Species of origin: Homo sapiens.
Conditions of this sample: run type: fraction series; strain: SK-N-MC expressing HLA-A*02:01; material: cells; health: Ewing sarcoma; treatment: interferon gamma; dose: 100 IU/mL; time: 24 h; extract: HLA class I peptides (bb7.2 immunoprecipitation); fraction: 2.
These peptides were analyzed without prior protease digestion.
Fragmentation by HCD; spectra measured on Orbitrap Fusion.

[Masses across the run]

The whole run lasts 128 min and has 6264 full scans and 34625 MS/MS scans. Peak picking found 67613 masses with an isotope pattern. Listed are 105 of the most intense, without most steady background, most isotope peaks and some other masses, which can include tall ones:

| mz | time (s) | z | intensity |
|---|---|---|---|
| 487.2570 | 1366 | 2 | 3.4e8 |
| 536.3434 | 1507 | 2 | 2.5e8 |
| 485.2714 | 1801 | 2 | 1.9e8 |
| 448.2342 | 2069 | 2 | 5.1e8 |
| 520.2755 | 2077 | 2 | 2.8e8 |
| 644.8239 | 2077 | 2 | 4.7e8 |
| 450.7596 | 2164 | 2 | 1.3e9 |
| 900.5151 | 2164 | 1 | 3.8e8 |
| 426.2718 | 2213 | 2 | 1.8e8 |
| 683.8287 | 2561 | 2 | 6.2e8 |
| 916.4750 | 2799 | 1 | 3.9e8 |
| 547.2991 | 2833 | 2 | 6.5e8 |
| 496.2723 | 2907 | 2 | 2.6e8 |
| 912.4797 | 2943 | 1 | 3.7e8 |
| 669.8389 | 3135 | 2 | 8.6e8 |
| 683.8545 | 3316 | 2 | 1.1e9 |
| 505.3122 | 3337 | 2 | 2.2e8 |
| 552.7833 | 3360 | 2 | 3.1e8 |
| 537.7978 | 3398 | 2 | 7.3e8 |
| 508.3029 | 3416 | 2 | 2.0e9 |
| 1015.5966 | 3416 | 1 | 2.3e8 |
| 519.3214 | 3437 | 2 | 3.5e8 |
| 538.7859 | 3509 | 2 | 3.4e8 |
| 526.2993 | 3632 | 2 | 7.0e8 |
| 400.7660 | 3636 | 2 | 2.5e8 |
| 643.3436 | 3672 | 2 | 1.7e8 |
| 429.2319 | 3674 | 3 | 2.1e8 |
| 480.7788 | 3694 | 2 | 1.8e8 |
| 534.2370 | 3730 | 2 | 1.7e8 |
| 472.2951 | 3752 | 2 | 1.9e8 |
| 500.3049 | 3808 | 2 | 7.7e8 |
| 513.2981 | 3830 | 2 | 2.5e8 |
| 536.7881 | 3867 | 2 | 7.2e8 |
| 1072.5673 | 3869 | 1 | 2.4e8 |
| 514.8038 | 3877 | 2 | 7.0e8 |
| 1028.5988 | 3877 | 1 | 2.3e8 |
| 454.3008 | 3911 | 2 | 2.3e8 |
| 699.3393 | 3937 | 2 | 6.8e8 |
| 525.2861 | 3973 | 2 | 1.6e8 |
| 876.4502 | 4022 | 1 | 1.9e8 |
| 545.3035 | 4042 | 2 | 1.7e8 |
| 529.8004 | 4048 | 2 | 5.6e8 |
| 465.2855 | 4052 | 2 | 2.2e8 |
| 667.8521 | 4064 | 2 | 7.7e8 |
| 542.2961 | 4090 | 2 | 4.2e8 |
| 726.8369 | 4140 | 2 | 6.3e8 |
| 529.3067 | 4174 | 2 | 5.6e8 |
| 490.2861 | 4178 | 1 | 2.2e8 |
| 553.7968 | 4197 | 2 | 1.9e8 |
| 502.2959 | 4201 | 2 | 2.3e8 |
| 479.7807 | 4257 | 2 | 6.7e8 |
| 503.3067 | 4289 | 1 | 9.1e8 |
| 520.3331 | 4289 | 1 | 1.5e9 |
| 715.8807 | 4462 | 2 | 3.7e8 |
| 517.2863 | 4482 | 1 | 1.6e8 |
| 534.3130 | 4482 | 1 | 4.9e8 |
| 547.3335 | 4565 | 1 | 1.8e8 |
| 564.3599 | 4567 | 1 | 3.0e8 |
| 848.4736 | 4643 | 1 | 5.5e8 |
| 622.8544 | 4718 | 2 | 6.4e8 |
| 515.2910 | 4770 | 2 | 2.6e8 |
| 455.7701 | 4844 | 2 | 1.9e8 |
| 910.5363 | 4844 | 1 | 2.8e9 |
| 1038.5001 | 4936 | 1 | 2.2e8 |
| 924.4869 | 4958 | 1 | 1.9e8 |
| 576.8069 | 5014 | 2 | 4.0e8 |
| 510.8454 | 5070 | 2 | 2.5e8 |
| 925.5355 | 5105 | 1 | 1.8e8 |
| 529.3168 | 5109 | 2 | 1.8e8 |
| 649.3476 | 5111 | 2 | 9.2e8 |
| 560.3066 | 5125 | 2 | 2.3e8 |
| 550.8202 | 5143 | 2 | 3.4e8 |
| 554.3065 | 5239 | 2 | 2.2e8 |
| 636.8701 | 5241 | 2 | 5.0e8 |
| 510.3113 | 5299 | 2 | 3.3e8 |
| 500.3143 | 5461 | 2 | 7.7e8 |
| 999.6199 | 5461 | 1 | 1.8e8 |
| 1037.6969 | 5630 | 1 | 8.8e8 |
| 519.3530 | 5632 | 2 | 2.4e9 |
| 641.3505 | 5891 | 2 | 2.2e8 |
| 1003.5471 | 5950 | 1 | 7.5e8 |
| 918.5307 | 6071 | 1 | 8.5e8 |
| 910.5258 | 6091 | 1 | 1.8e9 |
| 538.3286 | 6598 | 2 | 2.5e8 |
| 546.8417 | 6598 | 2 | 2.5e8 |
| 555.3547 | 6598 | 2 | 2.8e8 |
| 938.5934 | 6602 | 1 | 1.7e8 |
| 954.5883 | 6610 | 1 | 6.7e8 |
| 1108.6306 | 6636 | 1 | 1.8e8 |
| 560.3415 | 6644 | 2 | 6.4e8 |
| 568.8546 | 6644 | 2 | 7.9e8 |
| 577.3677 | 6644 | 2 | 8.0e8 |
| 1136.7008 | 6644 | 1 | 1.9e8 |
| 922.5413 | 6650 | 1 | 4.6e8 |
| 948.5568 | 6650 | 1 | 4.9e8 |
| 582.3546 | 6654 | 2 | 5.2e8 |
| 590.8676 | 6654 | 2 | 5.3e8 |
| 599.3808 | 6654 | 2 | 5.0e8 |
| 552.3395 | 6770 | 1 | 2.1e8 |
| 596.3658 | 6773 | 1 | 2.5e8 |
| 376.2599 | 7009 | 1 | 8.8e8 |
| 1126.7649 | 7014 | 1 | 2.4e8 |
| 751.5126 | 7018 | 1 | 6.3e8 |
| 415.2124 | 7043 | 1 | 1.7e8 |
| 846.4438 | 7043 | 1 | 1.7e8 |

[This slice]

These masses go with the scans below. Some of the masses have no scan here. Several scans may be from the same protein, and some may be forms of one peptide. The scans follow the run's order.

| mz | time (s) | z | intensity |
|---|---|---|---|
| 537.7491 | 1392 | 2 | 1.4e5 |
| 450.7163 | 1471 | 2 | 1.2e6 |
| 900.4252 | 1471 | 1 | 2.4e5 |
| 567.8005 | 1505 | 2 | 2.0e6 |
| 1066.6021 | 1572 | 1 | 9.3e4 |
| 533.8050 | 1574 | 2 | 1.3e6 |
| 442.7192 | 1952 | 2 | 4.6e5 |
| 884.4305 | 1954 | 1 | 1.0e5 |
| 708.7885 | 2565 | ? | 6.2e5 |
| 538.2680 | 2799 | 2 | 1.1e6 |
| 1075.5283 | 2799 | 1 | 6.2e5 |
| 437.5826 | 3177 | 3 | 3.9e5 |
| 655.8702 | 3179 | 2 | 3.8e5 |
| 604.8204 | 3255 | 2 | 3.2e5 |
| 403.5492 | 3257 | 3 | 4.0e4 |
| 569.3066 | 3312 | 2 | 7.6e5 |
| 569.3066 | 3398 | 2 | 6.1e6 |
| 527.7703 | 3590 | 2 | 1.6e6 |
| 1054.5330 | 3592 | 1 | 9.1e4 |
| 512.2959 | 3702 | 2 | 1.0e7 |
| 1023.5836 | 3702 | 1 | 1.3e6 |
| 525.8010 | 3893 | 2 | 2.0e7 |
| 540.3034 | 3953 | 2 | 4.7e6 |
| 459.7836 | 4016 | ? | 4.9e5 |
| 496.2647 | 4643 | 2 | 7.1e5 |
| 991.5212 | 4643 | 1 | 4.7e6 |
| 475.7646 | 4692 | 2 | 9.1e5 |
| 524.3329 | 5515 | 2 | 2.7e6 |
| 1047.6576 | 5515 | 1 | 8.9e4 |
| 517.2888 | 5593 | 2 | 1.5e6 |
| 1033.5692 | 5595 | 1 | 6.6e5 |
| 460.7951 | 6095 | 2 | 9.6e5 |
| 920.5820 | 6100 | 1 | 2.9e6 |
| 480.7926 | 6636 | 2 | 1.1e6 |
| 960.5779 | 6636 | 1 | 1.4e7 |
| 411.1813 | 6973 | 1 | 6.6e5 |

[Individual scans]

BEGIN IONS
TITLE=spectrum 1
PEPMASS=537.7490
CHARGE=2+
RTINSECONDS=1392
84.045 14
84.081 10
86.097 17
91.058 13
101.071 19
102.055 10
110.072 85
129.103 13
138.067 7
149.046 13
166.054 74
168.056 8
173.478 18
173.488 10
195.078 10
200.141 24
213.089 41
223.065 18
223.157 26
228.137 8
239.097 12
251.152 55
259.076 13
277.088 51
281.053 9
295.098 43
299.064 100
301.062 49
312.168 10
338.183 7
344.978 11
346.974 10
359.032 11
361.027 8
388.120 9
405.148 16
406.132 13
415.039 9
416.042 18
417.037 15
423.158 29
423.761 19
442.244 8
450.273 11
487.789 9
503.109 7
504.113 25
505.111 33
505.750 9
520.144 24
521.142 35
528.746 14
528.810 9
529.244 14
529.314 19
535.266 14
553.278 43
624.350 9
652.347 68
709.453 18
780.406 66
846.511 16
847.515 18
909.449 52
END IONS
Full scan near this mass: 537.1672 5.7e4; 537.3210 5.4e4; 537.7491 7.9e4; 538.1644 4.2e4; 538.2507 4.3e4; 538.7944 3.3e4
Peaks accounted for: 166.054 -> y1 +M[+15.9949]; 295.098 -> y2 +E; 423.158 -> y3 +Q; 251.152 -> b2 +HL; 338.183 -> b3 +S; 553.278 -> b5 +SQ; 652.347 -> b6 +V; 780.406 -> b7 +Q; 909.449 -> b8 +E; 277.088 -> y2-H2O; 405.148 -> y3-H2O; 406.132 -> y3-NH3; 535.266 -> b5-H2O; 223.157 -> a2; 624.350 -> a6; 505.750 -> prec-CH4SO 2+; 528.746 -> prec-H2O 2+; 529.244 -> prec-NH3 2+; 200.141 -> int. QV-CO; 228.137 -> int. QV; 84.045 -> immonium E-H2O; 86.097 -> immonium L/I; 101.071 -> immonium Q; 102.055 -> immonium E; 110.072 -> immonium H
Peptide: HLSSQVQEM[+15.9949] (0.99)
Source protein: E3 ubiquitin-protein ligase RNF213 (RNF213, Q63HN8)

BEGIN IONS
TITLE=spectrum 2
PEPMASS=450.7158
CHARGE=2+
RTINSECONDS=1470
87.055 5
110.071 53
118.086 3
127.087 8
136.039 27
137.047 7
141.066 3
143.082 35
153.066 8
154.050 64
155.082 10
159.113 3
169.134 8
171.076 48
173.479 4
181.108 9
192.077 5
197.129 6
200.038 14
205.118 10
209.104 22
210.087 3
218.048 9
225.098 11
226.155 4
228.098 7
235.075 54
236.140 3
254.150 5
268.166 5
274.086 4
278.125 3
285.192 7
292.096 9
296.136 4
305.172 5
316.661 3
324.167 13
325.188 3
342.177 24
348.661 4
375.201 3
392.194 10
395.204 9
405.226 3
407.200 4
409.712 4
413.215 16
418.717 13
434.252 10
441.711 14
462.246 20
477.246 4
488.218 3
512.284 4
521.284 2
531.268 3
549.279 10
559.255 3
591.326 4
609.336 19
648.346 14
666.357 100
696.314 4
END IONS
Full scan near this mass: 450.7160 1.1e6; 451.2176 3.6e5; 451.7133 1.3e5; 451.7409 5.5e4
Peaks accounted for: 118.086 -> y1 +V; 205.118 -> y2 +S; 342.177 -> y3 +H; 413.215 -> y4 +A; 512.284 -> y5 +V; 609.336 -> y6 +P; 305.172 -> y6 2+; 666.357 -> y7 +G; 407.200 -> y8 2+ +M[+15.9949]; 235.075 -> b2 +SM[+15.9949]; 292.096 -> b3 +G; 488.218 -> b5 +PV; 559.255 -> b6 +A; 696.314 -> b7 +H; 348.661 -> b7 2+; 324.167 -> y3-H2O; 395.204 -> y4-H2O; 591.326 -> y6-H2O; 648.346 -> y7-H2O; 375.201 -> y8-CH4SO 2+; 171.076 -> b2-CH4SO; 228.098 -> b3-CH4SO; 274.086 -> b3-H2O; 418.717 -> prec-CH4SO 2+; 441.711 -> prec-H2O 2+; 127.087 -> int. GP-CO; 155.082 -> int. GP; 169.134 -> int. PV-CO; 181.108 -> int. AH-CO; 197.129 -> int. PV; 209.104 -> int. AH; 225.098 -> int. HS; 254.150 -> int. GPV; 268.166 -> int. PVA; 278.125 -> int. AHS-H2O; 296.136 -> int. AHS; 325.188 -> int. GPVA; 405.226 -> int. PVAH; 110.071 -> immonium H
Peptide: SM[+15.9949]GPVAHSV (0.99)
Source protein: Cysteine/serine-rich nuclear protein 3 (CSRNP3, Q8WYN3)

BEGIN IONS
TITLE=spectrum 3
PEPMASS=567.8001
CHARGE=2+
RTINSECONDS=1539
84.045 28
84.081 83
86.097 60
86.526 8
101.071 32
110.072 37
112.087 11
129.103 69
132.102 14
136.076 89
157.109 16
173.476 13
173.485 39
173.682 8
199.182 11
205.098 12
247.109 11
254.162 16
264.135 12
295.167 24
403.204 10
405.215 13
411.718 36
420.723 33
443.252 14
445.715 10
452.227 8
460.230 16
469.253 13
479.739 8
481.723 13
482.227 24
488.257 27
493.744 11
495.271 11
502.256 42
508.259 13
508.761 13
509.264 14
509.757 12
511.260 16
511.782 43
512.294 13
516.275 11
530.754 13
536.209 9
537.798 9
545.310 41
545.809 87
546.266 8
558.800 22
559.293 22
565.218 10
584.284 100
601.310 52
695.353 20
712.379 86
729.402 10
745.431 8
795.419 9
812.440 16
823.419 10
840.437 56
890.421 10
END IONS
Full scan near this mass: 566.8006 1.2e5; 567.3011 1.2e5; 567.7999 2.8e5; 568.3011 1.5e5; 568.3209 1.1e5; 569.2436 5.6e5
Peaks accounted for: 132.102 -> y1 +L; 295.167 -> y2 +Y; 254.162 -> b2 +RP; 469.253 -> b4 +TN; 584.284 -> b5 +D; 712.379 -> b6 +K; 840.437 -> b7 +Q; 420.723 -> b7 2+; 502.256 -> b8 2+ +Y; 405.215 -> y3-H2O; 452.227 -> b4-NH3; 695.353 -> b6-NH3; 823.419 -> b7-NH3; 411.718 -> b7-H2O 2+; 493.744 -> b8-NH3 2+; 812.440 -> a7; 558.800 -> prec-H2O 2+; 559.293 -> prec-NH3 2+; 84.045 -> immonium Q-NH3; 84.081 -> immonium K-NH3; 86.097 -> immonium L/I; 101.071 -> immonium Q; 112.087 -> immonium R-NH3; 136.076 -> immonium Y
Peptide: RPTNDKQYL (0.99)
Source protein: Guanylate-binding protein 4 (GBP4, Q96PP9)

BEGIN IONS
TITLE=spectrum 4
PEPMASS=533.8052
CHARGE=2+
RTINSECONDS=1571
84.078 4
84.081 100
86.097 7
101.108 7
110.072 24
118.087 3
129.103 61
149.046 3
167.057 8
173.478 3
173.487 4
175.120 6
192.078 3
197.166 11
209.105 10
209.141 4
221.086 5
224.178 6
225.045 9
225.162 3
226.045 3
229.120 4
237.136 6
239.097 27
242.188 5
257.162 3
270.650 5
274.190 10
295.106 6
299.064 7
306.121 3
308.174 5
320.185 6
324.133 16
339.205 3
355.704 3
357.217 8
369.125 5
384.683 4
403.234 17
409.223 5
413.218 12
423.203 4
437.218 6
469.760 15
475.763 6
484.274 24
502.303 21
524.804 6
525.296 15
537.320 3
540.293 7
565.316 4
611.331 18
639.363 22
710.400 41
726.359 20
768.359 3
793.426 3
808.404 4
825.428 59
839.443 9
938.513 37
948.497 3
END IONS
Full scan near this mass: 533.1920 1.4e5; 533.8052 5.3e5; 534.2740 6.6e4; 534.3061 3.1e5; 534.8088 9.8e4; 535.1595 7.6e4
Peaks accounted for: 118.087 -> y1 +V; 274.190 -> y2 +R; 403.234 -> y3 +E; 502.303 -> y4 +V; 639.363 -> y5 +H; 320.185 -> y5 2+; 710.400 -> y6 +A; 355.704 -> y6 2+; 825.428 -> y7 +D; 413.218 -> y7 2+; 938.513 -> y8 +L; 469.760 -> y8 2+; 242.188 -> b2 +KL; 357.217 -> b3 +D; 565.316 -> b5 +AH; 793.426 -> b7 +VE; 257.162 -> y2-NH3; 808.404 -> y7-NH3; 224.178 -> b2-H2O; 225.162 -> b2-NH3; 339.205 -> b3-H2O; 101.108 -> a1; 537.320 -> a5; 524.804 -> prec-H2O 2+; 525.296 -> prec-NH3 2+; 209.105 -> int. AH; 209.141 -> int. HV-CO; 229.120 -> int. LD; 237.136 -> int. HV; 308.174 -> int. AHV; 324.133 -> int. DAH; 423.203 -> int. DAHV; 437.218 -> int. LDAH; 84.081 -> immonium K-NH3; 86.097 -> immonium L/I; 110.072 -> immonium H
Peptide: KLDAHVERV (0.99)
Source protein: Peroxisomal ATPase PEX1 (PEX1, O43933)

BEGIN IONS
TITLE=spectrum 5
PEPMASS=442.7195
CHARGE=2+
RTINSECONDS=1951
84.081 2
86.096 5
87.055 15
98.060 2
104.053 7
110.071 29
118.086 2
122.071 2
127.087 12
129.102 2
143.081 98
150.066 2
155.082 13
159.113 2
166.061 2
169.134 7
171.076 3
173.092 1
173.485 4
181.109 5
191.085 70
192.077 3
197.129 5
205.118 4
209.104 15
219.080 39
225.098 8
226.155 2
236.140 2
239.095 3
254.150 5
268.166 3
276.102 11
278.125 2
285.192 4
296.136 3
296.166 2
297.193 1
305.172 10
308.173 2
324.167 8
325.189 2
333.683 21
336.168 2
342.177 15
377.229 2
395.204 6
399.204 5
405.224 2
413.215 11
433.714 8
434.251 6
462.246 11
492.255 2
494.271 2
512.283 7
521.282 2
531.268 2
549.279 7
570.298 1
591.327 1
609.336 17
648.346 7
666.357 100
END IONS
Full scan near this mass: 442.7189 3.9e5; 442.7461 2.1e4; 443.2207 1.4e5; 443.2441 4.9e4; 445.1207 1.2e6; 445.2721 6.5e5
Relative to scan 2, this peptide measures about 15.99 Da lighter. Recurring here: scan 2's y1, y2, y3, y4, y5, y6, y6 2+ and y7. Shifted by that mass, divided by the ion's charge: scan 2's b2 to 219.080, b3 to 276.102, y8 2+ to 399.204.
Peaks accounted for: 118.086 -> y1 +V; 205.118 -> y2 +S; 342.177 -> y3 +H; 413.215 -> y4 +A; 512.283 -> y5 +V; 609.336 -> y6 +P; 305.172 -> y6 2+; 666.357 -> y7 +G; 333.683 -> y7 2+; 399.204 -> y8 2+ +M; 219.080 -> b2 +SM; 276.102 -> b3 +G; 324.167 -> y3-H2O; 395.204 -> y4-H2O; 494.271 -> y5-H2O; 591.327 -> y6-H2O; 296.166 -> y6-H2O 2+; 648.346 -> y7-H2O; 191.085 -> a2; 433.714 -> prec-H2O 2+; 127.087 -> int. GP-CO; 155.082 -> int. GP; 169.134 -> int. PV-CO; 181.109 -> int. AH-CO; 197.129 -> int. PV; 209.104 -> int. AH; 225.098 -> int. HS; 254.150 -> int. GPV; 268.166 -> int. PVA; 278.125 -> int. AHS-H2O; 296.136 -> int. AHS; 308.173 -> int. VAH; 325.189 -> int. GPVA; 405.224 -> int. PVAH; 492.255 -> int. PVAHS; 104.053 -> immonium M; 110.071 -> immonium H
Peptide: SMGPVAHSV (0.99)
Source protein: Cysteine/serine-rich nuclear protein 3 (CSRNP3, Q8WYN3)

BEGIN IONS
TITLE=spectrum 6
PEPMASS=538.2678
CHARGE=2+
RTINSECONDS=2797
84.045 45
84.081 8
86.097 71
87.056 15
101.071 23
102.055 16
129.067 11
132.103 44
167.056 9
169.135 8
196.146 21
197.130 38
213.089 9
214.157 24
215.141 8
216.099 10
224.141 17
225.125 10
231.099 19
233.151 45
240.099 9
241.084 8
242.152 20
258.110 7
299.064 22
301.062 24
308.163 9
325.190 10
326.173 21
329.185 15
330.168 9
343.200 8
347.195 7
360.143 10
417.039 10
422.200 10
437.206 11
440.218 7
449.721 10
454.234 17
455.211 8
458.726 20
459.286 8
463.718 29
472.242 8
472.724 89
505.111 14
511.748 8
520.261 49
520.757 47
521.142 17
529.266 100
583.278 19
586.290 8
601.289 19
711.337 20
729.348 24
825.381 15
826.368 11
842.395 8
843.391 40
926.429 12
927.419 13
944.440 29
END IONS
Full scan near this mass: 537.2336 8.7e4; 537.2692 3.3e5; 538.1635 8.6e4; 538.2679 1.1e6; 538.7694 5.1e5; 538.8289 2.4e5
Peaks accounted for: 132.103 -> y1 +L; 233.151 -> y2 +T; 347.195 -> y3 +N; 242.152 -> b2 +QL; 343.200 -> b3 +T; 472.242 -> b4 +E; 601.289 -> b5 +E; 729.348 -> b6 +Q; 843.391 -> b7 +N; 944.440 -> b8 +T; 215.141 -> y2-H2O; 329.185 -> y3-H2O; 330.168 -> y3-NH3; 586.290 -> y5-H2O; 224.141 -> b2-H2O; 225.125 -> b2-NH3; 325.190 -> b3-H2O; 326.173 -> b3-NH3; 454.234 -> b4-H2O; 583.278 -> b5-H2O; 711.337 -> b6-H2O; 825.381 -> b7-H2O; 826.368 -> b7-NH3; 926.429 -> b8-H2O; 927.419 -> b8-NH3; 101.071 -> a1; 214.157 -> a2; 529.266 -> prec-H2O 2+; 213.089 -> int. TE-H2O; 216.099 -> int. NT; 231.099 -> int. TE; 240.099 -> int. EQ-H2O; 258.110 -> int. EQ; 360.143 -> int. TEE; 84.045 -> immonium E-H2O; 86.097 -> immonium L/I; 87.056 -> immonium N; 102.055 -> immonium E
Peptide: QLTEEQNTL (0.99)
Source protein: Golgin subfamily A member 4 (GOLGA4, Q13439)

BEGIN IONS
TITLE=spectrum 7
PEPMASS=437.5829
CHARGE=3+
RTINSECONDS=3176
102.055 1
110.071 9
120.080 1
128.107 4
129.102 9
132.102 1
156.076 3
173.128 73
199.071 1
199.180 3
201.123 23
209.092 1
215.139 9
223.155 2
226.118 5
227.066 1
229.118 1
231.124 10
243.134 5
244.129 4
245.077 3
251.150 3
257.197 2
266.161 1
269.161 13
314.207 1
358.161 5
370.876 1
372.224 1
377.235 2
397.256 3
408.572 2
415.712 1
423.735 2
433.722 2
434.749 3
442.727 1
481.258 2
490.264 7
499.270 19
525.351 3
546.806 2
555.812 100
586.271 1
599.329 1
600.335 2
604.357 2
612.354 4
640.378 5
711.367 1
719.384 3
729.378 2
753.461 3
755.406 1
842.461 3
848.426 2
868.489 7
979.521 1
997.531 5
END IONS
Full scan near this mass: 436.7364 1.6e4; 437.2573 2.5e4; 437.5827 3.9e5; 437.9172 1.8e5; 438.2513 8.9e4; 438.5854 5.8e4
Peaks accounted for: 132.102 -> y1 +L; 269.161 -> y2 +H; 397.256 -> y3 +K; 525.351 -> y4 +K; 640.378 -> y5 +D; 753.461 -> y6 +I; 377.235 -> y6 2+; 868.489 -> y7 +D; 434.749 -> y7 2+; 997.531 -> y8 +E; 499.270 -> y8 2+; 555.812 -> y9 2+ +I; 370.876 -> y9 3+; 612.354 -> y10 2+ +L; 408.572 -> y10 3+; 201.123 -> b2 +SL; 314.207 -> b3 +I; 251.150 -> y2-H2O; 979.521 -> y8-H2O; 490.264 -> y8-H2O 2+; 546.806 -> y9-H2O 2+; 173.128 -> a2; 215.139 -> int. IE-CO; 227.066 -> int. ED-H2O; 229.118 -> int. DI; 243.134 -> int. IE; 244.129 -> int. DK; 245.077 -> int. ED; 257.197 -> int. KK; 266.161 -> int. KH; 358.161 -> int. IED; 372.224 -> int. DKK; 102.055 -> immonium E; 110.071 -> immonium H
Peptide: SLIEDIDKKHL (0.99)
Source protein: U6 snRNA-associated Sm-like protein LSm1 (LSM1, O15116)

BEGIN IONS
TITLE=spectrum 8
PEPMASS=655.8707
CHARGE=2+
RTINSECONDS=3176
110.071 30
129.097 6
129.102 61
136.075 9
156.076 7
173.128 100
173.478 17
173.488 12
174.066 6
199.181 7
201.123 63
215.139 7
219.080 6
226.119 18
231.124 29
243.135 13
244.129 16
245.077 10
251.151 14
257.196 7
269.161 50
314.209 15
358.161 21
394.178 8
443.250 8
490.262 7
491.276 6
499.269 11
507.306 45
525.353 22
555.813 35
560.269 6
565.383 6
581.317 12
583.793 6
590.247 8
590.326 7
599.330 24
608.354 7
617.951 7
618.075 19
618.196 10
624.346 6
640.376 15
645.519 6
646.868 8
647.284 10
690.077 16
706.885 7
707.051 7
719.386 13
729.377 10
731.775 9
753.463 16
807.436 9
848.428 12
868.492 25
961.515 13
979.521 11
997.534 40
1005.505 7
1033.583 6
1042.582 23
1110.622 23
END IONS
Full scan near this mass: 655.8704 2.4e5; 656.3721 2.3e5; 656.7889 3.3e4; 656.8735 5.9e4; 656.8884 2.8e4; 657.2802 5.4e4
Same neutral mass as scan 7, in a different charge state and at about the same time. Shared peaks include scan 7's y2, y4, y5, y6, y7, y8, y8 2+ and y9 2+.
Peaks accounted for: 269.161 -> y2 +HL; 525.353 -> y4 +KK; 640.376 -> y5 +D; 753.463 -> y6 +I; 868.492 -> y7 +D; 997.534 -> y8 +E; 499.269 -> y8 2+; 1110.622 -> y9 +I; 555.813 -> y9 2+; 201.123 -> b2 +SL; 314.209 -> b3 +I; 443.250 -> b4 +E; 1042.582 -> b9; 590.326 -> b10 2+ +H; 251.151 -> y2-H2O; 979.521 -> y8-H2O; 490.262 -> y8-H2O 2+; 581.317 -> b10-H2O 2+; 173.128 -> a2; 646.868 -> prec-H2O 2+; 215.139 -> int. IE-CO; 243.135 -> int. IE; 244.129 -> int. DK; 245.077 -> int. ED; 257.196 -> int. KK; 358.161 -> int. IED; 110.071 -> immonium H
Peptide: SLIEDIDKKHL (0.99)
Source protein: U6 snRNA-associated Sm-like protein LSm1 (LSM1, O15116)

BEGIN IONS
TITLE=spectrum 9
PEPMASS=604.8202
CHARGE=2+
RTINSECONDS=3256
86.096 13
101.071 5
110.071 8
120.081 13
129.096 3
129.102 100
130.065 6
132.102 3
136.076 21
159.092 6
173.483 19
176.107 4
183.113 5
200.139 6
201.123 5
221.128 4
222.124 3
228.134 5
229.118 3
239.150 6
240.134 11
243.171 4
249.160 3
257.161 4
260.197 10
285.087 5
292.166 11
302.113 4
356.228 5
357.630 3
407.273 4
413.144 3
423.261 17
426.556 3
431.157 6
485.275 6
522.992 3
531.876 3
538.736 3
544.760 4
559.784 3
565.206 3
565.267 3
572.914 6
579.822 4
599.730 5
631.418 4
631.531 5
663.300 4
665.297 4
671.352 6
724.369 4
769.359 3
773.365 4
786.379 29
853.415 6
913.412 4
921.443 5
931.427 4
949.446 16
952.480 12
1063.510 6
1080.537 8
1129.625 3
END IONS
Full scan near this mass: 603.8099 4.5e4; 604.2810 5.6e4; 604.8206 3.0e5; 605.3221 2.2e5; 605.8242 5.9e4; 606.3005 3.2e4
Peaks accounted for: 132.102 -> y1 +L; 260.197 -> y2 +K; 423.261 -> y3 +Y; 724.369 -> y5 +WD; 853.415 -> y6 +E; 952.480 -> y7 +V; 1080.537 -> y8 +Q; 257.161 -> b2 +KQ; 356.228 -> b3 +V; 485.275 -> b4 +E; 671.352 -> b5 +W; 786.379 -> b6 +D; 949.446 -> b7 +Y; 243.171 -> y2-NH3; 1063.510 -> y8-NH3; 239.150 -> b2-H2O; 240.134 -> b2-NH3; 769.359 -> b6-NH3; 931.427 -> b7-H2O; 921.443 -> a7; 413.144 -> int. EWD-H2O; 431.157 -> int. EWD; 86.096 -> immonium L/I; 101.071 -> immonium Q; 136.076 -> immonium Y; 159.092 -> immonium W
Peptide: KQVEWDYKL (0.99)
Source protein: Guanylate-binding protein 4 (GBP4, Q96PP9)

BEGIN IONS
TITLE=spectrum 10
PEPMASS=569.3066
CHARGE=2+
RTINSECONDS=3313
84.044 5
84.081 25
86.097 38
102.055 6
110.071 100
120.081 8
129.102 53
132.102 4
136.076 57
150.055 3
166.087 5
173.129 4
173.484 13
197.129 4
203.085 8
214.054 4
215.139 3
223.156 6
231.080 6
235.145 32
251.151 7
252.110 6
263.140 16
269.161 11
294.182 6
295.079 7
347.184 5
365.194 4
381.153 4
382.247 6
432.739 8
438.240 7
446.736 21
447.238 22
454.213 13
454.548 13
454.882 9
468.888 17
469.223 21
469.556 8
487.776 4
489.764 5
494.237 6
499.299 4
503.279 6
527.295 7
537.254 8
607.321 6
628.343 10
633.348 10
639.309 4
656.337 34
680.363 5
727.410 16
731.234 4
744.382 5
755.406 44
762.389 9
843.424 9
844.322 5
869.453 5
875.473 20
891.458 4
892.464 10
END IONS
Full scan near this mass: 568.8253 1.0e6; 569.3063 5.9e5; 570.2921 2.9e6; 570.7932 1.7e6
Peaks accounted for: 132.102 -> y1 +L; 269.161 -> y2 +H; 382.247 -> y3 +L; 633.348 -> y5 +HN; 762.389 -> y6 +E; 875.473 -> y7 +L; 438.240 -> y7 2+; 487.776 -> y8 2+ +V; 263.140 -> b2 +YV; 869.453 -> b7; 251.151 -> y2-H2O; 744.382 -> y6-H2O; 235.145 -> a2; 365.194 -> int. HNL; 381.153 -> int. EHN; 494.237 -> int. LEHN; 84.044 -> immonium E-H2O; 86.097 -> immonium L/I; 102.055 -> immonium E; 110.071 -> immonium H; 136.076 -> immonium Y
Peptide: YVLEHNLHL (0.98)
Source protein: Mediator of RNA polymerase II transcription subunit 17 (MED17, Q9NVC6)
Apparently also in the isolation window: RLQEEVHLL (2+), giving 527.295 -> b4; 656.337 -> b5; 755.406 -> b6; 892.464 -> b7

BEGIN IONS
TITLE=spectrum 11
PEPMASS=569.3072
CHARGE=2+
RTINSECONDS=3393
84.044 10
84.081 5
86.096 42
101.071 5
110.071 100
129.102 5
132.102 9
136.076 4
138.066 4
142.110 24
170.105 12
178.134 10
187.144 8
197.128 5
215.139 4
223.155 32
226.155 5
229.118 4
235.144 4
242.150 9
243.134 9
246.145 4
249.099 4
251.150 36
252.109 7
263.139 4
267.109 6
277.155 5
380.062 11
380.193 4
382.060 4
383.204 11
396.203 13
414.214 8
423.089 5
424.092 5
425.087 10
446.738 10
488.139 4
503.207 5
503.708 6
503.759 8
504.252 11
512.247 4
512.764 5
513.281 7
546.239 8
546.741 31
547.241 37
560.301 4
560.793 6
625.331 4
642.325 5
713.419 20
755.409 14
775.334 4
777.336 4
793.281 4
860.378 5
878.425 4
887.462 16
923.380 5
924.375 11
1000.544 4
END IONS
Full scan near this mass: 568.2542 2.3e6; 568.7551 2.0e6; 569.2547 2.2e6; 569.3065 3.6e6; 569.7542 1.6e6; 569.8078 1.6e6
Peaks accounted for: 132.102 -> y1 +L; 246.145 -> y2 +N; 383.204 -> y3 +H; 512.247 -> y4 +E; 625.331 -> y5 +L; 887.462 -> y7 +YV; 1000.544 -> y8 +L; 251.150 -> b2 +HL; 414.214 -> b3 +Y; 513.281 -> b4 +V; 755.409 -> b6 +LE; 446.738 -> b7 2+ +H; 503.759 -> b8 2+ +N; 229.118 -> y2-NH3; 396.203 -> b3-H2O; 223.155 -> a2; 560.301 -> prec-H2O 2+; 560.793 -> prec-NH3 2+; 215.139 -> int. LE-CO; 235.144 -> int. YV-CO; 243.134 -> int. LE; 249.099 -> int. EH-H2O; 252.109 -> int. HN; 263.139 -> int. YV; 267.109 -> int. EH; 277.155 -> int. LY; 380.193 -> int. LEH; 84.044 -> immonium E-H2O; 86.096 -> immonium L/I; 110.071 -> immonium H; 136.076 -> immonium Y
Peptide: HLYVLEHNL (0.99)
Source protein: Mediator of RNA polymerase II transcription subunit 17 (MED17, Q9NVC6)

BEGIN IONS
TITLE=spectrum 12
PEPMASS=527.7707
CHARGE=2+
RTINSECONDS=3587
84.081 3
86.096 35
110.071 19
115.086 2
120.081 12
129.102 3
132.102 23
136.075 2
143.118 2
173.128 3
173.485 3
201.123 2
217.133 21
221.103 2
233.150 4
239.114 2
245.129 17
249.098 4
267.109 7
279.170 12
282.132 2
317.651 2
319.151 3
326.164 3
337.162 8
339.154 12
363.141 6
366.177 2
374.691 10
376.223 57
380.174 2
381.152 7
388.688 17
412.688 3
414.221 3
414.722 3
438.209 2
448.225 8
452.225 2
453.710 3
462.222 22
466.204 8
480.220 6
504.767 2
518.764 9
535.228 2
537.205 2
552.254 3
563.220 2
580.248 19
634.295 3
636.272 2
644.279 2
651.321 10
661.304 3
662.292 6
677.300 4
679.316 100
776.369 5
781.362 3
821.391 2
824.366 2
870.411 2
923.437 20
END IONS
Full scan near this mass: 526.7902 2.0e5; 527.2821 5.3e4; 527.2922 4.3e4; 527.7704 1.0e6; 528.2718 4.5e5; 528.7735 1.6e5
Peaks accounted for: 132.102 -> y1 +I; 279.170 -> y2 +F; 376.223 -> y3 +P; 337.162 -> b3 +AQH; 466.204 -> b4 +E; 580.248 -> b5 +N; 679.316 -> b6 +V; 776.369 -> b7 +P; 388.688 -> b7 2+; 923.437 -> b8 +F; 462.222 -> b8 2+; 319.151 -> b3-H2O; 563.220 -> b5-NH3; 661.304 -> b6-H2O; 662.292 -> b6-NH3; 380.174 -> b7-NH3 2+; 453.710 -> b8-NH3 2+; 438.209 -> a4; 552.254 -> a5; 651.321 -> a6; 518.764 -> prec-H2O 2+; 217.133 -> int. PF-CO; 239.114 -> int. HE-CO; 245.129 -> int. PF; 249.098 -> int. HE-H2O; 267.109 -> int. HE; 363.141 -> int. HEN-H2O; 381.152 -> int. HEN; 480.220 -> int. HENV; 86.096 -> immonium L/I; 110.071 -> immonium H; 120.081 -> immonium F
Peptide: AQHENVPFI (0.99)
Source protein: Ras GTPase-activating protein 4 (RASA4, O43374) (or a close relative)

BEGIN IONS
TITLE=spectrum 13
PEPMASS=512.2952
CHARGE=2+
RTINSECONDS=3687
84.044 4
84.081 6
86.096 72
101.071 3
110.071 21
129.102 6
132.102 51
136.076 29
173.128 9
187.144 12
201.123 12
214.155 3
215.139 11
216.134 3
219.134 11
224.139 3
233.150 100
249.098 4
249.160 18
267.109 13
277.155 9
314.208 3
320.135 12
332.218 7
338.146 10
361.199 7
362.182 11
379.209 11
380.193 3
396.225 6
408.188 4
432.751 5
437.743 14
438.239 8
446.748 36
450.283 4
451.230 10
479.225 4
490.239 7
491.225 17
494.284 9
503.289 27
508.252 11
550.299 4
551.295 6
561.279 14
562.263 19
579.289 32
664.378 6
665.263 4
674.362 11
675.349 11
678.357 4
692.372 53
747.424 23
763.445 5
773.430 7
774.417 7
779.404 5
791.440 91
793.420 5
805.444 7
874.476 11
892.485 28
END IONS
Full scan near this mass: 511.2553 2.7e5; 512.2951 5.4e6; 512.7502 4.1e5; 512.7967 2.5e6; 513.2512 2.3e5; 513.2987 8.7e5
Peaks accounted for: 132.102 -> y1 +L; 233.150 -> y2 +T; 332.218 -> y3 +V; 379.209 -> b3 +QLH; 508.252 -> b4 +E; 579.289 -> b5 +A; 692.372 -> b6 +I; 791.440 -> b7 +V; 396.225 -> b7 2+; 892.485 -> b8 +T; 446.748 -> b8 2+; 215.139 -> y2-H2O; 314.208 -> y3-H2O; 224.139 -> b2-H2O; 361.199 -> b3-H2O; 362.182 -> b3-NH3; 490.239 -> b4-H2O; 491.225 -> b4-NH3; 561.279 -> b5-H2O; 562.263 -> b5-NH3; 674.362 -> b6-H2O; 675.349 -> b6-NH3; 773.430 -> b7-H2O; 774.417 -> b7-NH3; 874.476 -> b8-H2O; 437.743 -> b8-H2O 2+; 438.239 -> b8-NH3 2+; 101.071 -> a1; 214.155 -> a2; 551.295 -> a5; 664.378 -> a6; 763.445 -> a7; 503.289 -> prec-H2O 2+; 173.128 -> int. VT-CO; 201.123 -> int. VT; 249.098 -> int. HE-H2O; 267.109 -> int. HE; 320.135 -> int. HEA-H2O; 338.146 -> int. HEA; 380.193 -> int. LHE; 451.230 -> int. LHEA; 84.044 -> immonium E-H2O; 86.096 -> immonium L/I; 110.071 -> immonium H
Peptide: QLHEAIVTL (0.98)
Source protein: Leucine-rich PPR motif-containing protein, mitochondrial (LRPPRC, P42704)

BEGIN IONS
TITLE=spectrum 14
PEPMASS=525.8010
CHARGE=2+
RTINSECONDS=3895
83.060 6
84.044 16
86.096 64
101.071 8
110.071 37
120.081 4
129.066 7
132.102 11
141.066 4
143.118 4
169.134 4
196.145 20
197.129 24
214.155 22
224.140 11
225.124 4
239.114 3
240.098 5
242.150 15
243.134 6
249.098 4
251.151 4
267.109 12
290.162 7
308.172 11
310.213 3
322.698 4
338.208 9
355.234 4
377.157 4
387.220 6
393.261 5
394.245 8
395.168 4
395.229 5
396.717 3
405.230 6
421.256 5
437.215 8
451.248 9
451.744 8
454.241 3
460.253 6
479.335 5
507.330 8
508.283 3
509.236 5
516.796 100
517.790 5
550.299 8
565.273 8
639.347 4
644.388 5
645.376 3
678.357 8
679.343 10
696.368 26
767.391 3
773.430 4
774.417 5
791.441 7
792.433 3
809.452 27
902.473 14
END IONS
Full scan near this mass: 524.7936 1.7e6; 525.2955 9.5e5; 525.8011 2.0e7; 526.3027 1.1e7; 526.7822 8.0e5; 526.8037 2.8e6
Peaks accounted for: 132.102 -> y1 +L; 639.347 -> y5; 696.368 -> y6 +G; 809.452 -> y7 +L; 405.230 -> y7 2+; 242.150 -> b2 +QL; 355.234 -> b3 +L; 791.441 -> b7; 460.253 -> b8 2+ +Q; 243.134 -> y2-NH3; 509.236 -> y4-NH3; 678.357 -> y6-H2O; 679.343 -> y6-NH3; 396.717 -> y7-NH3 2+; 224.140 -> b2-H2O; 225.124 -> b2-NH3; 338.208 -> b3-NH3; 394.245 -> b4-H2O; 395.229 -> b4-NH3; 507.330 -> b5-H2O; 644.388 -> b6-H2O; 645.376 -> b6-NH3; 322.698 -> b6-H2O 2+; 773.430 -> b7-H2O; 774.417 -> b7-NH3; 387.220 -> b7-H2O 2+; 902.473 -> b8-NH3; 451.248 -> b8-H2O 2+; 451.744 -> b8-NH3 2+; 101.071 -> a1; 214.155 -> a2; 516.796 -> prec-H2O 2+; 239.114 -> int. HE-CO; 249.098 -> int. HE-H2O; 251.151 -> int. LH; 267.109 -> int. HE; 308.172 -> int. GLH; 377.157 -> int. HEQ-H2O; 395.168 -> int. HEQ; 421.256 -> int. LGLH; 437.215 -> int. GLHE; 84.044 -> immonium E-H2O; 86.096 -> immonium L/I; 110.071 -> immonium H
Peptide: QLLGLHEQL (0.99)
Source protein: Sorting nexin-17 (SNX17, Q15036)

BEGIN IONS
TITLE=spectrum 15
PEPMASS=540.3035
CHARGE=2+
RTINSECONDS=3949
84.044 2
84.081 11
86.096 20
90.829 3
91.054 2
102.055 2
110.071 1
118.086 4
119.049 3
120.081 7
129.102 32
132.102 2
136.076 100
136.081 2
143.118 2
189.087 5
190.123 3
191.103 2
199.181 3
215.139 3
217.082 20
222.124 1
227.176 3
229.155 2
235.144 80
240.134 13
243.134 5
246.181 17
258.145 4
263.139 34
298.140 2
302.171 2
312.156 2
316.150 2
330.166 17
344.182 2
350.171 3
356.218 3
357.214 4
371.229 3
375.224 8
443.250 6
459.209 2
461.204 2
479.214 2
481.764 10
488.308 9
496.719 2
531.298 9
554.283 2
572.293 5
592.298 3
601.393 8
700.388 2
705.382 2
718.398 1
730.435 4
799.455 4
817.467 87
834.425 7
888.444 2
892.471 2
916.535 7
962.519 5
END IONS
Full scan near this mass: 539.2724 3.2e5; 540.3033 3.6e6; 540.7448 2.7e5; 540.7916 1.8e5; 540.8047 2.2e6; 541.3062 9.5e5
Peaks accounted for: 118.086 -> y1 +V; 246.181 -> y2 +K; 375.224 -> y3 +E; 488.308 -> y4 +L; 601.393 -> y5 +I; 730.435 -> y6 +E; 817.467 -> y7 +S; 916.535 -> y8 +V; 263.139 -> b2 +YV; 350.171 -> b3 +S; 479.214 -> b4 +E; 592.298 -> b5 +I; 705.382 -> b6 +L; 834.425 -> b7 +E; 962.519 -> b8 +K; 481.764 -> b8 2+; 229.155 -> y2-NH3; 357.214 -> y3-H2O; 799.455 -> y7-H2O; 461.204 -> b4-H2O; 235.144 -> a2; 531.298 -> prec-H2O 2+; 189.087 -> int. SE-CO; 199.181 -> int. IL-CO; 215.139 -> int. EI-CO; 217.082 -> int. SE; 227.176 -> int. IL; 240.134 -> int. EK-H2O; 243.134 -> int. EI; 258.145 -> int. EK; 298.140 -> int. VSE-H2O; 312.156 -> int. SEI-H2O; 316.150 -> int. VSE; 330.166 -> int. SEI; 356.218 -> int. EIL; 371.229 -> int. LEK; 443.250 -> int. SEIL; 84.044 -> immonium E-H2O; 84.081 -> immonium K-NH3; 86.096 -> immonium L/I; 102.055 -> immonium E; 136.076 -> immonium Y
Peptide: YVSEILEKV (0.99)
Source protein: Leucine-rich PPR motif-containing protein, mitochondrial (LRPPRC, P42704)

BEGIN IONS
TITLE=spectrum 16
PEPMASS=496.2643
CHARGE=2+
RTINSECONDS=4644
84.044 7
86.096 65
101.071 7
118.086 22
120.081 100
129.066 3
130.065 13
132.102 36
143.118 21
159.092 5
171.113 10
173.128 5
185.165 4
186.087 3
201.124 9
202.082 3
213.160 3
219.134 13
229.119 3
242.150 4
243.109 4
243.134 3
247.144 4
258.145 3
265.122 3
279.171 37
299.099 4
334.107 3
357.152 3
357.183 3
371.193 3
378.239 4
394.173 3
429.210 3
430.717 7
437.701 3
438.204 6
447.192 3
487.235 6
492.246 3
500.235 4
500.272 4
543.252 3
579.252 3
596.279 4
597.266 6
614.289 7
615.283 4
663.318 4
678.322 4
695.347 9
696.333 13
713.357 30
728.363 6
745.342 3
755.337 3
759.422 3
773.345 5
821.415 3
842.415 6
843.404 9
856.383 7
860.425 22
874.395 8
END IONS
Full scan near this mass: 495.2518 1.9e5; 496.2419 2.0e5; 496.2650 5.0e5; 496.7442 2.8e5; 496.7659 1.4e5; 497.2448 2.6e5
Peaks accounted for: 132.102 -> y1 +L; 279.171 -> y2 +F; 378.239 -> y3 +V; 821.415 -> y8; 171.113 -> b2 +GL; 258.145 -> b3 +S; 429.210 -> b5 +NG; 614.289 -> b7 +GQ; 713.357 -> b8 +V; 860.425 -> b9 +F; 596.279 -> b7-H2O; 597.266 -> b7-NH3; 695.347 -> b8-H2O; 696.333 -> b8-NH3; 842.415 -> b9-H2O; 843.404 -> b9-NH3; 143.118 -> a2; 173.128 -> int. LS-CO; 186.087 -> int. GQ; 201.124 -> int. LS; 202.082 -> int. SN; 243.109 -> int. GGQ; 247.144 -> int. VF; 357.152 -> int. NGGQ; 84.044 -> immonium Q-NH3; 86.096 -> immonium L/I; 101.071 -> immonium Q; 120.081 -> immonium F
Peptide: GLSNGGQVFL (0.99)
Source protein: Peroxisomal ATPase PEX1 (PEX1, O43933)

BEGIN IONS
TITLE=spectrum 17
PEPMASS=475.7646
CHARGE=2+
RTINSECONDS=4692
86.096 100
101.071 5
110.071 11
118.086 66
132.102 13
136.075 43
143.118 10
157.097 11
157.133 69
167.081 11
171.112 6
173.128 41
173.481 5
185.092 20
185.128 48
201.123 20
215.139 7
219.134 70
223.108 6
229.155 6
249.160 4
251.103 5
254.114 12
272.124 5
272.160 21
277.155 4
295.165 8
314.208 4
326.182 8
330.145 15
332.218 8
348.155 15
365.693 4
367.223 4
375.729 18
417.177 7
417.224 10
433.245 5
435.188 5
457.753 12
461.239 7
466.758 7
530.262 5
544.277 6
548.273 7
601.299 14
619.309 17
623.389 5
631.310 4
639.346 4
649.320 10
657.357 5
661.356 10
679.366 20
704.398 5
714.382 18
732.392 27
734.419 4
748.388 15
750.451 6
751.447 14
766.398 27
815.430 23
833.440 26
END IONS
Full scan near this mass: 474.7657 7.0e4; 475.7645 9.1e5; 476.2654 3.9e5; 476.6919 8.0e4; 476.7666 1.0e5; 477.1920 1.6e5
Peaks accounted for: 118.086 -> y1 +V; 219.134 -> y2 +T; 332.218 -> y3 +L; 679.366 -> y6 +PSY; 766.398 -> y7 +S; 185.128 -> b2 +AL; 272.160 -> b3 +S; 619.309 -> b6 +PSY; 732.392 -> b7 +L; 833.440 -> b8 +T; 201.123 -> y2-H2O; 314.208 -> y3-H2O; 661.356 -> y6-H2O; 748.388 -> y7-H2O; 601.299 -> b6-H2O; 714.382 -> b7-H2O; 815.430 -> b8-H2O; 157.133 -> a2; 704.398 -> a7; 466.758 -> prec-H2O 2+; 157.097 -> int. SP-CO; 167.081 -> int. SP-H2O; 185.092 -> int. SP; 215.139 -> int. LT; 223.108 -> int. SY-CO; 249.160 -> int. YL-CO; 251.103 -> int. SY; 254.114 -> int. SPS-H2O; 272.124 -> int. SPS; 277.155 -> int. YL; 330.145 -> int. PSY-H2O; 348.155 -> int. PSY; 435.188 -> int. SPSY; 461.239 -> int. PSYL; 86.096 -> immonium L/I; 136.075 -> immonium Y
Peptide: ALSPSYLTV (0.99)
Source protein: E3 ubiquitin-protein ligase RNF213 (RNF213, Q63HN8)

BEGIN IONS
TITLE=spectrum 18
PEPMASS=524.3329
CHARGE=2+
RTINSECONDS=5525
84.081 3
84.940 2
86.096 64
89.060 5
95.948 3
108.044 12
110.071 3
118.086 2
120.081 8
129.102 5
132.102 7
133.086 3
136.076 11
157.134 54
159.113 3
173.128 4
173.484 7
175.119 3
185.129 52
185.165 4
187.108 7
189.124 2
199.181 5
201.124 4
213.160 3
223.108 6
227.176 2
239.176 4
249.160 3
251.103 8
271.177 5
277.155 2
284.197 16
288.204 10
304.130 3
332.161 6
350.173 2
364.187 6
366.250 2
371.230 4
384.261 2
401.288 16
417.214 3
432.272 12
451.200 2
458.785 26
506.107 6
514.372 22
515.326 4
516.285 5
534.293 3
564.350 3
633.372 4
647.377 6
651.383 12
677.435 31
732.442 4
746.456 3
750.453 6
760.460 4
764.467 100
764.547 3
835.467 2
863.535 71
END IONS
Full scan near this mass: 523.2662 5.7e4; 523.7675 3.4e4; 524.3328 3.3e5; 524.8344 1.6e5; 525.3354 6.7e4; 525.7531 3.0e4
Peaks accounted for: 132.102 -> y1 +L; 288.204 -> y2 +R; 401.288 -> y3 +I; 514.372 -> y4 +L; 677.435 -> y5 +Y; 764.467 -> y6 +S; 863.535 -> y7 +V; 432.272 -> y7 2+; 185.129 -> b2 +AL; 284.197 -> b3 +V; 371.230 -> b4 +S; 534.293 -> b5 +Y; 647.377 -> b6 +L; 760.460 -> b7 +I; 458.785 -> b8 2+ +R; 271.177 -> y2-NH3; 384.261 -> y3-NH3; 746.456 -> y6-H2O; 516.285 -> b5-H2O; 157.134 -> a2; 515.326 -> prec-H2O 2+; 159.113 -> int. VS-CO; 185.165 -> int. LV-CO; 187.108 -> int. VS; 199.181 -> int. LI-CO; 213.160 -> int. LV; 223.108 -> int. SY-CO; 227.176 -> int. LI; 249.160 -> int. YL-CO; 251.103 -> int. SY; 277.155 -> int. YL; 332.161 -> int. VSY-H2O; 350.173 -> int. VSY; 364.187 -> int. SYL; 86.096 -> immonium L/I; 136.076 -> immonium Y
Peptide: ALVSYLIRL (0.99)
Source protein: E3 ubiquitin-protein ligase RNF213 (RNF213, Q63HN8)

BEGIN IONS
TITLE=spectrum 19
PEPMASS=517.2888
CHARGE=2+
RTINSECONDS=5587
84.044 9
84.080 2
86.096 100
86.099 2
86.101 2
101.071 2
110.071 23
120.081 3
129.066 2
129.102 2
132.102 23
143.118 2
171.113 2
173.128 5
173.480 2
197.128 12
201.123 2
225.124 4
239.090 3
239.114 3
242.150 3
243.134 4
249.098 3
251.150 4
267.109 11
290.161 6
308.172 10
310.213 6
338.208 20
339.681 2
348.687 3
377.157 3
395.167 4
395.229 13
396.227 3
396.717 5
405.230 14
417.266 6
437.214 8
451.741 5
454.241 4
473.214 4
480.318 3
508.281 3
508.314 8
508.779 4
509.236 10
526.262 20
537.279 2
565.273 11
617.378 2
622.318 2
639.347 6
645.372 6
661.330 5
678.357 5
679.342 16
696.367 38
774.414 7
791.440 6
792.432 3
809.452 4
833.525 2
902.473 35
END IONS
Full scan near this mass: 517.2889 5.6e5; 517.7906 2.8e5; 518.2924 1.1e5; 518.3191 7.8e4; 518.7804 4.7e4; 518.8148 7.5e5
Relative to scan 14, this peptide measures about 17.02 Da lighter. Recurring here: scan 14's y1, y5, y6, y7 and y7 2+. Moved by the same mass, divided by the ion's charge: that scan's b2 to 225.124, b3 to 338.208, b7 to 774.414, b8 2+ to 451.741.
Peaks accounted for: 132.102 -> y1 +L; 526.262 -> y4 +HEQ; 639.347 -> y5 +L; 696.367 -> y6 +G; 348.687 -> y6 2+; 809.452 -> y7 +L; 405.230 -> y7 2+; 225.124 -> b2 +[-17.0265]-QL; 338.208 -> b3 +L; 395.229 -> b4 +G; 508.314 -> b5 +L; 645.372 -> b6 +H; 774.414 -> b7 +E; 902.473 -> b8 +Q; 451.741 -> b8 2+; 242.150 -> y2-H2O; 243.134 -> y2-NH3; 509.236 -> y4-NH3; 622.318 -> y5-NH3; 678.357 -> y6-H2O; 679.342 -> y6-NH3; 339.681 -> y6-H2O 2+; 791.440 -> y7-H2O; 792.432 -> y7-NH3; 396.227 -> y7-H2O 2+; 396.717 -> y7-NH3 2+; 84.044 -> a1; 197.128 -> a2; 310.213 -> a3; 480.318 -> a5; 617.378 -> a6; 508.281 -> prec-H2O 2+; 508.779 -> prec-NH3 2+; 143.118 -> int. LG-CO; 171.113 -> int. LG; 239.114 -> int. HE-CO; 249.098 -> int. HE-H2O; 251.150 -> int. LH; 267.109 -> int. HE; 308.172 -> int. GLH; 377.157 -> int. HEQ-H2O; 395.167 -> int. HEQ; 437.214 -> int. GLHE; 86.096 -> immonium L/I; 101.071 -> immonium Q; 110.071 -> immonium H
Peptide: [-17.0265]-QLLGLHEQL (0.99)
Source protein: Sorting nexin-17 (SNX17, Q15036)

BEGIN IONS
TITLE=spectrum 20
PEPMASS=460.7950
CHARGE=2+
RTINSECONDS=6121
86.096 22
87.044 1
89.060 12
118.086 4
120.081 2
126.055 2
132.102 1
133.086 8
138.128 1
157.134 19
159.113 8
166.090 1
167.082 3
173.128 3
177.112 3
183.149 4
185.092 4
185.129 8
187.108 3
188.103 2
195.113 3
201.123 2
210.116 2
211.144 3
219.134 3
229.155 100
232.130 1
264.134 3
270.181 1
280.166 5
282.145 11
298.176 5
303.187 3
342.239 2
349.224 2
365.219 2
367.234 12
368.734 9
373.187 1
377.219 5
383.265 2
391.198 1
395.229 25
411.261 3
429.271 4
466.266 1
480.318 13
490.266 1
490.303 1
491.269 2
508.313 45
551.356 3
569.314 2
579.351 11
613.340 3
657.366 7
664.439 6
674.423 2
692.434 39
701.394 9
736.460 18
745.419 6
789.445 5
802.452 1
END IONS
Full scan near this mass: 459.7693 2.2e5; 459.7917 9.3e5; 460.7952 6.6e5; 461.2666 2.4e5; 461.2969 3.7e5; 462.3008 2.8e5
Peaks accounted for: 132.102 -> y1 +L; 229.155 -> y2 +P; 342.239 -> y3 +I; 736.460 -> y7; 185.129 -> b2 +AL; 466.266 -> b5 +PPS; 579.351 -> b6 +L; 692.434 -> b7 +I; 211.144 -> y2-H2O; 674.423 -> b7-H2O; 157.134 -> a2; 551.356 -> a6; 664.439 -> a7; 167.082 -> int. PS-H2O; 173.128 -> int. SL-CO; 185.092 -> int. PS; 195.113 -> int. PP; 201.123 -> int. SL; 264.134 -> int. PPS-H2O; 280.166 -> int. PSL-H2O; 282.145 -> int. PPS; 298.176 -> int. PSL; 395.229 -> int. LPPS; 411.261 -> int. PSLI; 508.313 -> int. PPSLI; 86.096 -> immonium L/I
Peptide: ALPPSLIPL (0.90)
Source protein: E3 ubiquitin-protein ligase RNF213 (RNF213, Q63HN8)

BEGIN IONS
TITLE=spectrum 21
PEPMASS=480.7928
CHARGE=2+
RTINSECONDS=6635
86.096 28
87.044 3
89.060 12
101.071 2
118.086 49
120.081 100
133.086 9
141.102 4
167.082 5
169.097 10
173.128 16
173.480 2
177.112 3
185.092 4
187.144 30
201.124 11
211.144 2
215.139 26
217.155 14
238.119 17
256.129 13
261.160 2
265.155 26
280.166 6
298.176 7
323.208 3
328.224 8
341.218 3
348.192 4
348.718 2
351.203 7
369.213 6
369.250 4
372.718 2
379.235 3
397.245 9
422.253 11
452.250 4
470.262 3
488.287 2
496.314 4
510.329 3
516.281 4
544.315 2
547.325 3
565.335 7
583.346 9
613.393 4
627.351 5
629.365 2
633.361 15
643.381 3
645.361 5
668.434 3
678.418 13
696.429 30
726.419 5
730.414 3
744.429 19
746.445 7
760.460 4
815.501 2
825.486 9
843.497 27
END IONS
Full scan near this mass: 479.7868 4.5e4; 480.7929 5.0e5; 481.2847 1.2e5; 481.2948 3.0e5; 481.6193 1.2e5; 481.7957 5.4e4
Peaks accounted for: 118.086 -> y1 +V; 265.155 -> y2 +F; 633.361 -> y6; 746.445 -> y7 +L; 215.139 -> b2 +TL; 328.224 -> b3 +L; 496.314 -> b5 +PA; 583.346 -> b6 +S; 696.429 -> b7 +L; 843.497 -> b8 +F; 565.335 -> b6-H2O; 678.418 -> b7-H2O; 825.486 -> b8-H2O; 187.144 -> a2; 668.434 -> a7; 815.501 -> a8; 141.102 -> int. PA-CO; 169.097 -> int. PA; 173.128 -> int. SL-CO; 201.124 -> int. SL; 211.144 -> int. LP; 238.119 -> int. PAS-H2O; 256.129 -> int. PAS; 261.160 -> int. LF; 348.192 -> int. SLF; 369.213 -> int. LPAS; 516.281 -> int. PASLF; 86.096 -> immonium L/I; 120.081 -> immonium F
Peptide: TLLPASLFV (0.99)
Source protein: DDB1- and CUL4-associated factor 4 (DCAF4, Q8WV16)

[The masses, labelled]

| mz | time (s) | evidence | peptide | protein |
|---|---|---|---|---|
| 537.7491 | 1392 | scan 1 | HLSSQVQEM[+15.9949] | RNF213 |
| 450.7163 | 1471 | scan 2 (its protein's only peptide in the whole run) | SM[+15.9949]GPVAHSV | CSRNP3 (rests on one peptide) |
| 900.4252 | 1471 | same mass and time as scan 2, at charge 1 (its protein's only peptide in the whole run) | SM[+15.9949]GPVAHSV | CSRNP3 (rests on one peptide) |
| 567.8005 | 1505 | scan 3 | RPTNDKQYL | GBP4 |
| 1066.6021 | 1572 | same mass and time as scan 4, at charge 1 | KLDAHVERV | PEX1 |
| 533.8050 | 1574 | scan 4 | KLDAHVERV | PEX1 |
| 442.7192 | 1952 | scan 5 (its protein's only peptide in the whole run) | SMGPVAHSV | CSRNP3 (rests on one peptide) |
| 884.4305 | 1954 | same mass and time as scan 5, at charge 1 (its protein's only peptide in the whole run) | SMGPVAHSV | CSRNP3 (rests on one peptide) |
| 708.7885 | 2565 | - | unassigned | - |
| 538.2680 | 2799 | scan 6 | QLTEEQNTL | GOLGA4 |
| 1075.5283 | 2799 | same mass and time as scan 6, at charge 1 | QLTEEQNTL | GOLGA4 |
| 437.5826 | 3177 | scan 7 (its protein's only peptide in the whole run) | SLIEDIDKKHL | LSM1 (rests on one peptide) |
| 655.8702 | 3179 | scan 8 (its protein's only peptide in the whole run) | SLIEDIDKKHL | LSM1 (rests on one peptide) |
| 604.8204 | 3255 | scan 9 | KQVEWDYKL | GBP4 |
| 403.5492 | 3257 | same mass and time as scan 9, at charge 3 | KQVEWDYKL | GBP4 |
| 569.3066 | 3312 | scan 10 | YVLEHNLHL | MED17 |
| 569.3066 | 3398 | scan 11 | HLYVLEHNL | MED17 |
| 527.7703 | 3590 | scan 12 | AQHENVPFI | RASA4 (or a close relative) |
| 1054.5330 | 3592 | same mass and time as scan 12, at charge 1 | AQHENVPFI | RASA4 (or a close relative) |
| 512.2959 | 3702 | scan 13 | QLHEAIVTL | LRPPRC |
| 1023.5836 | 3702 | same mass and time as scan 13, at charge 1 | QLHEAIVTL | LRPPRC |
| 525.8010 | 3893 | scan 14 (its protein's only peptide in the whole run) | QLLGLHEQL | SNX17 (rests on one peptide) |
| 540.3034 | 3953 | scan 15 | YVSEILEKV | LRPPRC |
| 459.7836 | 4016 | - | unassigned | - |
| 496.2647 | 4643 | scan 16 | GLSNGGQVFL | PEX1 |
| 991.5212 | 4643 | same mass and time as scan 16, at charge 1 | GLSNGGQVFL | PEX1 |
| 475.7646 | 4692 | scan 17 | ALSPSYLTV | RNF213 |
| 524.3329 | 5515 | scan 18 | ALVSYLIRL | RNF213 |
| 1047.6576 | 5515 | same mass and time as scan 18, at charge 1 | ALVSYLIRL | RNF213 |
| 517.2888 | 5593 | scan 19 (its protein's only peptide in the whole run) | [-17.0265]-QLLGLHEQL | SNX17 (rests on one peptide) |
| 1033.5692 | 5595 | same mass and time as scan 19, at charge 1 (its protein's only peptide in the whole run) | [-17.0265]-QLLGLHEQL | SNX17 (rests on one peptide) |
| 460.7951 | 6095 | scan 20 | ALPPSLIPL | RNF213 |
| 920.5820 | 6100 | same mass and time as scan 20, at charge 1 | ALPPSLIPL | RNF213 |
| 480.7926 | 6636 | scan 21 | TLLPASLFV | DCAF4 |
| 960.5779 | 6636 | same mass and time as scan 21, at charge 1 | TLLPASLFV | DCAF4 |
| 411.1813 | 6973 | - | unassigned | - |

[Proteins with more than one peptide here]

- Scans 1, 17, 18 and 20: 4 peptides of E3 ubiquitin-protein ligase RNF213 (RNF213, Q63HN8). These scans cover residues 839-847, 1212-1220, 2570-2578 and 4882-4890 of its 5207 residues.
- Scans 3 and 9: 2 peptides of Guanylate-binding protein 4 (GBP4, Q96PP9). These scans cover residues 253-261 and 455-463 of its 640 residues.
- Scans 4 and 16: 2 peptides of Peroxisomal ATPase PEX1 (PEX1, O43933). These scans cover residues 85-94 and 619-627 of its 1283 residues.
- Scans 10 and 11: 2 peptides of Mediator of RNA polymerase II transcription subunit 17 (MED17, Q9NVC6). These scans cover residues 367-377 of its 651 residues.
- Scans 13 and 15: 2 peptides of Leucine-rich PPR motif-containing protein, mitochondrial (LRPPRC, P42704). These scans cover residues 320-328 and 807-815 of its 1394 residues.